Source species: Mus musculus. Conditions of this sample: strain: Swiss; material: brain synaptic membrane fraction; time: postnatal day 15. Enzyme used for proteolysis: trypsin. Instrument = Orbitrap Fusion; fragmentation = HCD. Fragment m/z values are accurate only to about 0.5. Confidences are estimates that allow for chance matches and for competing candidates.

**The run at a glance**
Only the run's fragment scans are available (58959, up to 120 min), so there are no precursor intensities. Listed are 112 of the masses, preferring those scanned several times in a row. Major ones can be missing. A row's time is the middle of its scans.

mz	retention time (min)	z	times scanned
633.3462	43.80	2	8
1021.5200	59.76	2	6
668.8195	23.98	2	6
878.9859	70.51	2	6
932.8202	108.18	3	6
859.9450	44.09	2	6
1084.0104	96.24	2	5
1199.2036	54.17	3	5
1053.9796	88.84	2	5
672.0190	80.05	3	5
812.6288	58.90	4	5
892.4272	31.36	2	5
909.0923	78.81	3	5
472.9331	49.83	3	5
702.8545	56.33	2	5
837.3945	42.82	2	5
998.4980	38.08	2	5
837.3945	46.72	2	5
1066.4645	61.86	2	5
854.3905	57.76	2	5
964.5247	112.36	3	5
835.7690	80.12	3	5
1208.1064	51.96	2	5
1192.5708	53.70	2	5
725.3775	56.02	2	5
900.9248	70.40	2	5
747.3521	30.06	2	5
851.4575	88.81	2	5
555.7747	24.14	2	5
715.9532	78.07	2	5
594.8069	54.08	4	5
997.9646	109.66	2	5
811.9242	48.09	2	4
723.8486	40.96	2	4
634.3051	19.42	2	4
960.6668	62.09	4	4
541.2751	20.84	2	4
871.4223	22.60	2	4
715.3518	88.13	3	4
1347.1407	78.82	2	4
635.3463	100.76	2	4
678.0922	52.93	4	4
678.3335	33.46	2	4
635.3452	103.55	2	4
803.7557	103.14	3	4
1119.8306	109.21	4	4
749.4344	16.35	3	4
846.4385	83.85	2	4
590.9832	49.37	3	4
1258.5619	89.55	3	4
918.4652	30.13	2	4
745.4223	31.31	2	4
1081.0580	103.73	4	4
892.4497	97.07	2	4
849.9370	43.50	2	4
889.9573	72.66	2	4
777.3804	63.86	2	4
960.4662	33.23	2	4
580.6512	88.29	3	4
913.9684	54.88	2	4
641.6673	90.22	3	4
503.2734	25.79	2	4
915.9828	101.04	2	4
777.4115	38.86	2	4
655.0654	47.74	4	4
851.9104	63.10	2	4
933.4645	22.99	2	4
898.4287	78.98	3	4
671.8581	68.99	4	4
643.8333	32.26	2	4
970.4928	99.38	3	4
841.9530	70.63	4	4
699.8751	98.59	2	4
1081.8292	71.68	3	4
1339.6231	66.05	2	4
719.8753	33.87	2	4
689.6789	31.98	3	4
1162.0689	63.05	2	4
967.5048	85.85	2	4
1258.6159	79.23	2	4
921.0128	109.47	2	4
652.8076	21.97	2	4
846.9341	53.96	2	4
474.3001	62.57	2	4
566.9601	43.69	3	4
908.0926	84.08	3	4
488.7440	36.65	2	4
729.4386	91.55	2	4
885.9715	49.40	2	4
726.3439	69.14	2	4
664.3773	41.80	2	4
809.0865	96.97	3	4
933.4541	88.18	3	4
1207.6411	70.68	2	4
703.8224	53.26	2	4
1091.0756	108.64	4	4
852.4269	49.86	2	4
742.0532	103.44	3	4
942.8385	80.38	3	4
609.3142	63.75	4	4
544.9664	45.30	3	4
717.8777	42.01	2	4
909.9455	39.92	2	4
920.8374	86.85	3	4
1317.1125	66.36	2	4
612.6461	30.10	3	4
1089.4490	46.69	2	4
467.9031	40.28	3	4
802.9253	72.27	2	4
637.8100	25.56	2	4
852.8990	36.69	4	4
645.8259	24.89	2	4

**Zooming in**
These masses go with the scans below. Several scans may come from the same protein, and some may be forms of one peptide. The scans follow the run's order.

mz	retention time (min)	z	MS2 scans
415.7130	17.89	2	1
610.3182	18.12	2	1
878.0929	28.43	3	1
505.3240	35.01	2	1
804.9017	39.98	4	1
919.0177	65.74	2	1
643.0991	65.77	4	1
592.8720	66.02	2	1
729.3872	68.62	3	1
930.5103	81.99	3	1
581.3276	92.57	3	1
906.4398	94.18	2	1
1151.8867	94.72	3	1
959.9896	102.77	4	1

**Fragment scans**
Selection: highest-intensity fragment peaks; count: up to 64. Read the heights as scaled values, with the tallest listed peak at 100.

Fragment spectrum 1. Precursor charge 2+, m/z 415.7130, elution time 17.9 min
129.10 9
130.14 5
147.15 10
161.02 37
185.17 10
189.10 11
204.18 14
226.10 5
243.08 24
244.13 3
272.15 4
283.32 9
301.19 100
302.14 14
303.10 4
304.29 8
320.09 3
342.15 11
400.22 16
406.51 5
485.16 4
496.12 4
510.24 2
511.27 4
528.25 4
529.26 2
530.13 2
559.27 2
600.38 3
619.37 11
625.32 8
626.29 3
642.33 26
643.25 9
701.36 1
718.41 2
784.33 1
Top hit: GMNQVPGK
P(correct): 0.99
Source protein: WD repeat-containing protein 91 (Wdr91, Q7TMQ7)
Peak annotations:
  147.15 y1 +K
  204.18 y2 +G
  301.19 y3 +P
  400.22 y4 +V
  528.25 y5 +Q
  642.33 y6 +N
  189.10 b2 +GM
  303.10 b3 +N
  129.10 y1-H2O
  510.24 y5-H2O
  511.27 y5-NH3
  625.32 y6-NH3
  161.02 a2
  529.26 y5 13C
  626.29 y6-NH3 13C
  643.25 y6 13C

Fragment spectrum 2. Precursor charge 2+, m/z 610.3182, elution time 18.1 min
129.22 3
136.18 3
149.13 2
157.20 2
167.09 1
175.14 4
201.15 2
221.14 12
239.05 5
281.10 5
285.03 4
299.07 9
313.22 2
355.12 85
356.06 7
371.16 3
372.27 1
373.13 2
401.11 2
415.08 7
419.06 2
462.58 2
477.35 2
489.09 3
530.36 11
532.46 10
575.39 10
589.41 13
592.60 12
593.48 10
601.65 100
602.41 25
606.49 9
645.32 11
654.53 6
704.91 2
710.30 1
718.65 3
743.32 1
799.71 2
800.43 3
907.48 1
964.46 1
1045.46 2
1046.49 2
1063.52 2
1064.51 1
Top hit: RRFDDQNLR
P(correct): 0.99
Source protein: Isoform 3 of Formin-like protein 2 (Fmnl2, A2APV2-3)
Peak annotations:
  175.14 y1 +R
  530.36 y4 +QNL
  645.32 y5 +D
  1063.52 y8 +RFD
  532.46 y8++
  575.39 b4
  157.20 y1-H2O
  800.43 b6-H2O
  129.22 a1
  601.65 precursor-H2O++
  1064.51 y8 13C

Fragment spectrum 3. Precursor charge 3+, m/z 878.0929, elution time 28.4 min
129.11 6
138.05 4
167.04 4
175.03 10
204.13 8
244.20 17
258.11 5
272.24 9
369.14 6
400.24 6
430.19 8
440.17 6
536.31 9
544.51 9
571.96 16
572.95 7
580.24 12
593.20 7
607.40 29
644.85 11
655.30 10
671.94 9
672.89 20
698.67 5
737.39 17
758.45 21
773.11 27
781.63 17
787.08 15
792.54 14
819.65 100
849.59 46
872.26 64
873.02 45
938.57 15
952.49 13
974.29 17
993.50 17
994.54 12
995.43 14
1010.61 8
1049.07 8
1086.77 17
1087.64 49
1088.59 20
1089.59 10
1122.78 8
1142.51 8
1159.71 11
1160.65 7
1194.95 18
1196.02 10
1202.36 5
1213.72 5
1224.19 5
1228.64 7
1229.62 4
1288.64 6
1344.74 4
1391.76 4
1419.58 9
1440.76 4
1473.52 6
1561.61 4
Top hit: KEEREAEAQAAMEANSEGSLTRPK
P(correct): 0.99
Source protein: Complexin-1 (Cplx1, P63040)
Peak annotations:
  244.20 y2 +PK
  400.24 y3 +R
  758.45 y7
  1088.59 y10 +NSE
  1159.71 y11 +A
  580.24 y11++
  1288.64 y12 +E
  644.85 y12++
  430.19 y12+++
  1419.58 y13 +M
  781.63 y15++ +AA
  792.54 y22+++
  258.11 b2 +KE
  272.24 b4++ +ER
  536.31 b9++
  1142.51 b10 +A
  571.96 b10++
  1213.72 b11 +A
  607.40 b11++
  1344.74 b12 +M
  672.89 b12++
  1473.52 b13 +E
  1194.95 b22++
  129.11 y1-H2O
  369.14 b3-H2O
  655.30 b5-NH3
  773.11 b14++ or y15-NH3++
  1089.59 y10 13C
  1160.65 y11 13C

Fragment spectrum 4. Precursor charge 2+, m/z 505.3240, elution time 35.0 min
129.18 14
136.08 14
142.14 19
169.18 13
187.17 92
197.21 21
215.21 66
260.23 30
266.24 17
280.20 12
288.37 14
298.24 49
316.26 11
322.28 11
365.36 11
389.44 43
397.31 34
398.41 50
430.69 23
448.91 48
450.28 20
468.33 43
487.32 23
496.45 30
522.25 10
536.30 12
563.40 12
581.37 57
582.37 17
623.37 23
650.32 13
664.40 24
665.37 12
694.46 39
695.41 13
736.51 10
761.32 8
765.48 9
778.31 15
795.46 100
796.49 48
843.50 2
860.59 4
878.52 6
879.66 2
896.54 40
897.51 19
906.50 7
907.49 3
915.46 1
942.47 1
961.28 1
Top hit: LTTLLAHKL
P(correct): 0.99
Source protein: WD repeat-containing protein 91 (Wdr91, Q7TMQ7)
Peak annotations:
  260.23 y2 +KL
  397.31 y3 +H
  468.33 y4 +A
  581.37 y5 +L
  694.46 y6 +L
  795.46 y7 +T
  398.41 y7++
  896.54 y8 +T
  448.91 y8++
  215.21 b2 +LT
  316.26 b3 +T
  450.28 y4-H2O
  563.40 y5-H2O
  197.21 b2-H2O
  298.24 b3-H2O
  860.59 b8-H2O
  187.17 a2
  496.45 precursor-H2O++
  582.37 y5 13C
  695.41 y6 13C
  796.49 y7 13C
  897.51 y8 13C

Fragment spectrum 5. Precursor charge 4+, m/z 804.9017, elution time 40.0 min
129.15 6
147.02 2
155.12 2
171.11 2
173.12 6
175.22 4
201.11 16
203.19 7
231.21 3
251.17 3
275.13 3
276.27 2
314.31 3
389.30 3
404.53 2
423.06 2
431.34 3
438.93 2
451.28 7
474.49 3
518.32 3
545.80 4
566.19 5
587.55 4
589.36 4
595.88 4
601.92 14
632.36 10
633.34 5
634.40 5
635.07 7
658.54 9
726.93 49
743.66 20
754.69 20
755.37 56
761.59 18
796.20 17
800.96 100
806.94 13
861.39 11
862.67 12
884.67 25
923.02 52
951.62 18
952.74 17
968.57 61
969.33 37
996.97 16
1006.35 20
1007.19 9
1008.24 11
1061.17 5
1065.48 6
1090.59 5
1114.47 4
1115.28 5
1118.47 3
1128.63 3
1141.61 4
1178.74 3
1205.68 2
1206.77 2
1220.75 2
Top hit: AEIHDLQEEHIKERQELEQTQNELTR
P(correct): 0.99
Source protein: Kinesin-like protein KIF3B (Kif3b, Q61771)
Peak annotations:
  175.22 y1 +R
  389.30 y3 +LT
  518.32 y4 +E
  632.36 y5 +N
  861.39 y7 +TQ
  431.34 y7++
  1118.47 y9 +EQ
  951.62 y15++
  1008.24 y16++ +I
  1205.68 y19++ +EEH
  884.67 y21+++ +LQ
  923.02 y22+++ +D
  968.57 y23+++ +H
  1006.35 y24+++ +I
  201.11 b2 +AE
  314.31 b3 +I
  451.28 b4 +H
  566.19 b5 +D
  1065.48 b9
  601.92 b10++ +H
  658.54 b11++ +I
  743.66 b18+++
  1178.74 b19++ +Q
  862.67 b21+++ +TQ
  173.12 a2
  633.34 y5 13C

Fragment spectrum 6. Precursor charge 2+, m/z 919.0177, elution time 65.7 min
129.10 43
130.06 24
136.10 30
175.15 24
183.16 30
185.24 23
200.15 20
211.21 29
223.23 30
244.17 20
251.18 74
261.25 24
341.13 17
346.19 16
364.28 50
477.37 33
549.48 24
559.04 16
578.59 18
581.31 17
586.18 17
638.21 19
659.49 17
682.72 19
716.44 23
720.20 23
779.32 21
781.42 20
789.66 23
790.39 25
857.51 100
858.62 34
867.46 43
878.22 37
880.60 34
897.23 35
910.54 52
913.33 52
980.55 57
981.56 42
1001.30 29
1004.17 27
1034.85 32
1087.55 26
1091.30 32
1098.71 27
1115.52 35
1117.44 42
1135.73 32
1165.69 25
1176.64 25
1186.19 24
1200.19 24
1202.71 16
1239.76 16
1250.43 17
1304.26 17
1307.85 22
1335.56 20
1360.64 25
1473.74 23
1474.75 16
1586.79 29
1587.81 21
Top hit: HLIIENFIPLEEKNK
P(correct): 0.99
Source protein: Kinesin-like protein KIF3B (Kif3b, Q61771)
Peak annotations:
  261.25 y2 +NK
  857.51 y7
  1117.44 y9 +FI
  1360.64 y11 +EN
  1473.74 y12 +I
  1586.79 y13 +I
  251.18 b2 +HL
  364.28 b3 +I
  477.37 b4 +I
  867.46 b7 +ENF
  980.55 b8 +I
  129.10 y1-H2O
  244.17 y2-NH3
  346.19 b3-H2O
  223.23 a2
  858.62 y7 13C
  981.56 b8 13C
  1474.75 y12 13C
  1587.81 y13 13C

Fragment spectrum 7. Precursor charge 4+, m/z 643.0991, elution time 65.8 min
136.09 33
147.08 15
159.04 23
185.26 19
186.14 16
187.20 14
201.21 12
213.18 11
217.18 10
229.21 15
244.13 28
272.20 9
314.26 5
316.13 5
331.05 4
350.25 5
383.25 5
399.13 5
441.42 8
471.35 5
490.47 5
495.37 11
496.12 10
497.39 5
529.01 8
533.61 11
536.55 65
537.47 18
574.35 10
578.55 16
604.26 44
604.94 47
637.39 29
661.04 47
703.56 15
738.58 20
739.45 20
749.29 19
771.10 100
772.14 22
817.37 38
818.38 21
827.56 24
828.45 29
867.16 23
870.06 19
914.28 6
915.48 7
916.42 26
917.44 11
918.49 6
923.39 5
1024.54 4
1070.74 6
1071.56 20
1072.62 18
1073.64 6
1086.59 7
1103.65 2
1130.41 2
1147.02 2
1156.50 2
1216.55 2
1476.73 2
Top hit: NLRVGSHITGGDIYGIVNENSLIK
P(correct): 0.99
Source protein: V-type proton ATPase catalytic subunit A (Atp6v1a, P50516)
Peak annotations:
  147.08 y1 +K
  574.35 y5
  703.56 y6 +E
  817.37 y7 +N
  916.42 y8 +V
  1086.59 y10 +GI
  739.45 y13++ +DIY
  314.26 b6++
  604.26 b12++
  661.04 b13++ +I
  495.37 b14+++ +Y
  771.10 b15++ +G
  827.56 b16++ +I
  136.09 Imm-Y
  818.38 y7 13C
  917.44 y8 13C

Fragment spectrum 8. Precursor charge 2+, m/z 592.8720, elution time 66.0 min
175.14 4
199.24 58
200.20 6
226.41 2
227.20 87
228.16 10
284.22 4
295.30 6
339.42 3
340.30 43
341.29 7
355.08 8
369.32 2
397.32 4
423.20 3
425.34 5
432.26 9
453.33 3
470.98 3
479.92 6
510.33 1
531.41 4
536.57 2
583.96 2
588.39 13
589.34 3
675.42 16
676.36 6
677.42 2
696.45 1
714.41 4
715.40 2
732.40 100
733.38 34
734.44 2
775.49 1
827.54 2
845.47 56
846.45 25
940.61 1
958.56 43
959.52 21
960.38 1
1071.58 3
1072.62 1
Top hit: LLLLGSGVGTVR
P(correct): 0.99
Source protein: WD repeat-containing protein 91 (Wdr91, Q7TMQ7)
Peak annotations:
  175.14 y1 +R
  432.26 y4 +GTV
  531.41 y5 +V
  588.39 y6 +G
  675.42 y7 +S
  732.40 y8 +G
  845.47 y9 +L
  423.20 y9++
  958.56 y10 +L
  479.92 y10++
  1071.58 y11 +L
  227.20 b2 +LL
  340.30 b3 +L
  453.33 b4 +L
  714.41 y8-H2O
  827.54 y9-H2O
  940.61 y10-H2O
  470.98 y10-H2O++
  199.24 a2
  425.34 a4
  583.96 precursor-H2O++
  589.34 y6 13C
  676.36 y7 13C
  733.38 y8 13C
  846.45 y9 13C
  959.52 y10 13C
  1072.62 y11 13C

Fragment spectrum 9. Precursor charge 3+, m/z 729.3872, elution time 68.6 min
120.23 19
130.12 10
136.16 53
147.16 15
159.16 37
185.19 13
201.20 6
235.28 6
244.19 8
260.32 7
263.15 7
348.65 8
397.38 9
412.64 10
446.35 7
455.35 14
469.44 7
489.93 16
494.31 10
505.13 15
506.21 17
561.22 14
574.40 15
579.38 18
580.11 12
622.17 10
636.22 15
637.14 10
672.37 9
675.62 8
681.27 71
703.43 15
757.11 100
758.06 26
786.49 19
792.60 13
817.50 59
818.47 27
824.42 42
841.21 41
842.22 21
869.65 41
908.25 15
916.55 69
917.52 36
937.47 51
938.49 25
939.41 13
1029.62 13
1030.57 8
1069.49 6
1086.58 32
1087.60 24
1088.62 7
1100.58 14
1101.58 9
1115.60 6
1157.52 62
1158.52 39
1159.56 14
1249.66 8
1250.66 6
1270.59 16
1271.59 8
Against scan 7, this peptide measures about 383.23 Da lighter. Shared peaks include scan 7's y1, y5, y6, y7, y8 and y10. Shifted by that mass, divided by the ion's charge: scan 7's b12++ to 412.64 (b9++ here), b13++ to 469.44 (b10++ here), b15++ to 579.38 (b12++ here), b16++ to 636.22 (b13++ here).
Top hit: VGSHITGGDIYGIVNENSLIK
P(correct): 0.99
Source protein: V-type proton ATPase catalytic subunit A (Atp6v1a, P50516)
Peak annotations:
  147.16 y1 +K
  260.32 y2 +I
  574.40 y5 +NSL
  703.43 y6 +E
  817.50 y7 +N
  916.55 y8 +V
  1029.62 y9 +I
  1086.58 y10 +G
  1249.66 y11 +Y
  244.19 b3 +VGS
  494.31 b5 +HI
  824.42 b9
  412.64 b9++
  937.47 b10 +I
  469.44 b10++
  1100.58 b11 +Y
  1157.52 b12 +G
  579.38 b12++
  1270.59 b13 +I
  636.22 b13++
  130.12 y1-NH3
  1069.49 y10-NH3
  136.16 Imm-Y
  818.47 y7 13C
  917.52 y8 13C
  938.49 b10 13C
  1030.57 y9 13C
  1087.60 y10 13C
  1101.58 b11 13C
  1158.52 b12 13C
  1250.66 y11 13C
  1271.59 b13 13C

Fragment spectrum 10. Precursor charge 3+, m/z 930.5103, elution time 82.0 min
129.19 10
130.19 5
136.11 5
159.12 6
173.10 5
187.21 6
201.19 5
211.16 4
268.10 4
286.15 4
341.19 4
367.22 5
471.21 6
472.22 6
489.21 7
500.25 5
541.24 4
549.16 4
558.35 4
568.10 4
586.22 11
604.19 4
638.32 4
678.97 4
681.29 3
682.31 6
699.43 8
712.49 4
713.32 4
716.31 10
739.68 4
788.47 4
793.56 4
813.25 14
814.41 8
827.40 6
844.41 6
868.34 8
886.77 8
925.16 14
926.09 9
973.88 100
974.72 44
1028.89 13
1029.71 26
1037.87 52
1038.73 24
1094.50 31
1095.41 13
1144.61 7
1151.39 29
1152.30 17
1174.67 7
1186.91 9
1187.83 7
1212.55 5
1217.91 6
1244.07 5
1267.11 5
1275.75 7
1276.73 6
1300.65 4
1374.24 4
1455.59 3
Top hit: SSENANIQPNPGLILRAEPTVTNILK
P(correct): 0.90
Source protein: Mediator of RNA polymerase II transcription subunit 24 (Med24, Q99K74)
Peak annotations:
  187.21 y3++ +ILK
  788.47 y7
  925.16 y17++
  973.88 y18++ +P
  1037.87 y19++ +Q
  1094.50 y20++ +I
  1151.39 y21++ +N
  1186.91 y22++ +A
  489.21 b5
  716.31 b7 +NI
  844.41 b8 +Q
  129.19 y1-H2O
  1028.89 y19-H2O++
  286.15 b3-H2O
  472.22 b5-NH3
  586.22 b6-NH3
  827.40 b8-NH3

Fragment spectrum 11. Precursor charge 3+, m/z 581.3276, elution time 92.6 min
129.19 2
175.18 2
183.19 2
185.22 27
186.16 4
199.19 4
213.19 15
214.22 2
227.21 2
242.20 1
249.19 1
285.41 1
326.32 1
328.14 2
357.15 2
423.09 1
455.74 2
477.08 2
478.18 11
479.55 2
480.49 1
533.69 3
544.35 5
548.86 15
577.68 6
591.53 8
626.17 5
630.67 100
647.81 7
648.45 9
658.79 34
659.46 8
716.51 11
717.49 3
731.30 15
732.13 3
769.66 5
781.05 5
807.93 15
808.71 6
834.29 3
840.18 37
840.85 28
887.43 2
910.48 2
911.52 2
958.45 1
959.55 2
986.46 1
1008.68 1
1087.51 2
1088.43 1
Top hit: no reliable match

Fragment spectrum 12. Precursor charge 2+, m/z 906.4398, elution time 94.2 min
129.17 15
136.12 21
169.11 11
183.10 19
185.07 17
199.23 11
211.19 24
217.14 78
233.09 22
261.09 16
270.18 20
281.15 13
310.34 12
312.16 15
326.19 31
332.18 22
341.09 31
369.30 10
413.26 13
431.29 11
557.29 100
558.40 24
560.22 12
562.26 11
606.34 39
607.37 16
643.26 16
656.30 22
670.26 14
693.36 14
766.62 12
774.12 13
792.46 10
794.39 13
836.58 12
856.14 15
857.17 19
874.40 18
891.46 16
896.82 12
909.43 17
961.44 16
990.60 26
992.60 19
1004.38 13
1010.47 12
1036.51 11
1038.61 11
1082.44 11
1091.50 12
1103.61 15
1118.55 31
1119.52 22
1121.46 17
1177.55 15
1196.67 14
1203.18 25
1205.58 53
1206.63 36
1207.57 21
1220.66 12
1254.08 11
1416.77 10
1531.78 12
Top hit: FLALMREEGASPLDFD isolated at M+1
P(correct): 0.80
Alternatives: another sequence or form (0.20)
Source protein: Vesicle-fusing ATPase (Nsf, P46460), if the peptide is right
Peak annotations:
  281.15 y2 +FD
  606.34 y5 +PLD
  693.36 y6 +S
  261.09 b2 +FL
  332.18 b3 +A
  990.60 b8
  1118.55 b10 +GA
  1205.58 b11 +S
  233.09 a2
  1177.55 a11
  896.82 precursor-H2O++
  607.37 y5 13C
  1119.52 b10 13C
  1206.63 b11 13C

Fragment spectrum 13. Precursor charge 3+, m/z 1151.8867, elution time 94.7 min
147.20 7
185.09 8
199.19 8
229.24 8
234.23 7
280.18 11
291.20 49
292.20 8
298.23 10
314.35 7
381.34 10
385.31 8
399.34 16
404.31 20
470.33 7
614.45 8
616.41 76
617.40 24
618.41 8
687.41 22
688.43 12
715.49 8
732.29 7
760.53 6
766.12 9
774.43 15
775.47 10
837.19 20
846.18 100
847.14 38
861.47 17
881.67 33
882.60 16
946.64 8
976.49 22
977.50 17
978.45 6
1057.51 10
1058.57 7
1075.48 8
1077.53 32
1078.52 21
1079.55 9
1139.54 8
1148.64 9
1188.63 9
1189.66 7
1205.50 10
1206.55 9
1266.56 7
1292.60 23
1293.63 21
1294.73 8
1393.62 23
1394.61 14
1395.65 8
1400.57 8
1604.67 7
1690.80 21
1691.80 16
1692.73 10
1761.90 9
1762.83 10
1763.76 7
Top hit: ILSLACSPNGASFVCSAAAPSLTSQTDSSAPDIGSK
P(correct): 0.90
Source protein: WD repeat-containing protein 91 (Wdr91, Q7TMQ7)
Peak annotations:
  147.20 y1 +K
  234.23 y2 +S
  291.20 y3 +G
  404.31 y4 +I
  616.41 y6 +PD
  687.41 y7 +A
  774.43 y8 +S
  861.47 y9 +S
  976.49 y10 +D
  1077.53 y11 +T
  1205.50 y12 +Q
  1292.60 y13 +S
  1393.62 y14 +T
  1690.80 y17 +PSL
  846.18 y17++
  1761.90 y18 +A
  881.67 y18++
  314.35 b3 +ILS
  732.29 b15++
  199.19 a2
  399.34 a4
  470.33 a5
  617.40 y6 13C
  977.50 y10 13C
  1078.52 y11 13C
  1206.55 y12 13C
  1293.63 y13 13C
  1394.61 y14 13C
  1691.80 y17 13C
  1762.83 y18 13C

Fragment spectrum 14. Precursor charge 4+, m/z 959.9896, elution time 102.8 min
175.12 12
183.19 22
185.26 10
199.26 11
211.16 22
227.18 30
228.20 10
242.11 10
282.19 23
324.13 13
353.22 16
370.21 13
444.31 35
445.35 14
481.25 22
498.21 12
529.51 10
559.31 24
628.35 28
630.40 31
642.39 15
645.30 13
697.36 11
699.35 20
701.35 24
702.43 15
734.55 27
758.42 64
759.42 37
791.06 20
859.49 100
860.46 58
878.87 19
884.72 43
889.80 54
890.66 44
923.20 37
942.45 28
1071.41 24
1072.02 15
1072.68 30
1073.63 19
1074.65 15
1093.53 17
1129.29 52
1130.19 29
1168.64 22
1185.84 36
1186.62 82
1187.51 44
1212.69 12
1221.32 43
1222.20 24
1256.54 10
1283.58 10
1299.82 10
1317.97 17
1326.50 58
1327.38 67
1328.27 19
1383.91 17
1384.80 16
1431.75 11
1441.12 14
Top hit: QQLQFSLDPEPIAINCTAFNHNGNLLVTGAADGVIR
P(correct): 0.99
Source protein: WD repeat-containing protein 91 (Wdr91, Q7TMQ7)
Peak annotations:
  175.12 y1 +R
  444.31 y4 +GVI
  559.31 y5 +D
  630.40 y6 +A
  701.35 y7 +A
  758.42 y8 +G
  859.49 y9 +T
  1072.02 y21++
  1129.29 y22++ +N
  1185.84 y23++ +I
  1221.32 y24++ +A
  1326.50 y26++ +PI
  884.72 y26+++
  370.21 b3 +QQL
  498.21 b4 +Q
  645.30 b5 +F
  1186.62 b10
  1283.58 b11 +P
  642.39 b11++
  734.55 b13++ +IA
  1327.38 b24++
  1383.91 b25++ +L
  353.22 b3-NH3
  481.25 b4-NH3
  628.35 b5-NH3
  942.45 b8-H2O
  1168.64 b10-H2O
  791.06 y23+++ or b14++
  445.35 y4 13C
  759.42 y8 13C
  860.46 y9 13C
  1187.51 b10 13C

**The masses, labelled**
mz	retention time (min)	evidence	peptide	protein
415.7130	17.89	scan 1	GMNQVPGK	Wdr91
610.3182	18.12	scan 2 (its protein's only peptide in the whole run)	RRFDDQNLR	Fmnl2 (rests on one peptide)
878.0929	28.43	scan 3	KEEREAEAQAAMEANSEGSLTRPK	Cplx1
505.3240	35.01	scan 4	LTTLLAHKL	Wdr91
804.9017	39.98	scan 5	AEIHDLQEEHIKERQELEQTQNELTR	Kif3b
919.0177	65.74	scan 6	HLIIENFIPLEEKNK	Kif3b
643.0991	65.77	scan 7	NLRVGSHITGGDIYGIVNENSLIK	Atp6v1a
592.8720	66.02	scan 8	LLLLGSGVGTVR	Wdr91
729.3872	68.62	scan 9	VGSHITGGDIYGIVNENSLIK	Atp6v1a
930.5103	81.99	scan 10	SSENANIQPNPGLILRAEPTVTNILK	Med24
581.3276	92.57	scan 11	no label	-
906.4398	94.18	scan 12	FLALMREEGASPLDFD isolated at M+1 (uncertain)	Nsf, if the peptide is right
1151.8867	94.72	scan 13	ILSLACSPNGASFVCSAAAPSLTSQTDSSAPDIGSK	Wdr91
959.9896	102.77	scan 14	QQLQFSLDPEPIAINCTAFNHNGNLLVTGAADGVIR	Wdr91

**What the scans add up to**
- Scans 1, 4, 8, 13 and 14: 5 peptides of WD repeat-containing protein 91 (Wdr91, Q7TMQ7). These scans cover residues 466-477, 499-542, 553-588 and 740-748 of its 748 residues.
- Scans 5 and 6: 2 peptides of Kinesin-like protein KIF3B (Kif3b, Q61771). These scans cover residues 553-578 and 584-598 of its 747 residues.
- Scans 7 and 9: 2 peptides of V-type proton ATPase catalytic subunit A (Atp6v1a, P50516). These scans cover residues 140-163 of its 617 residues.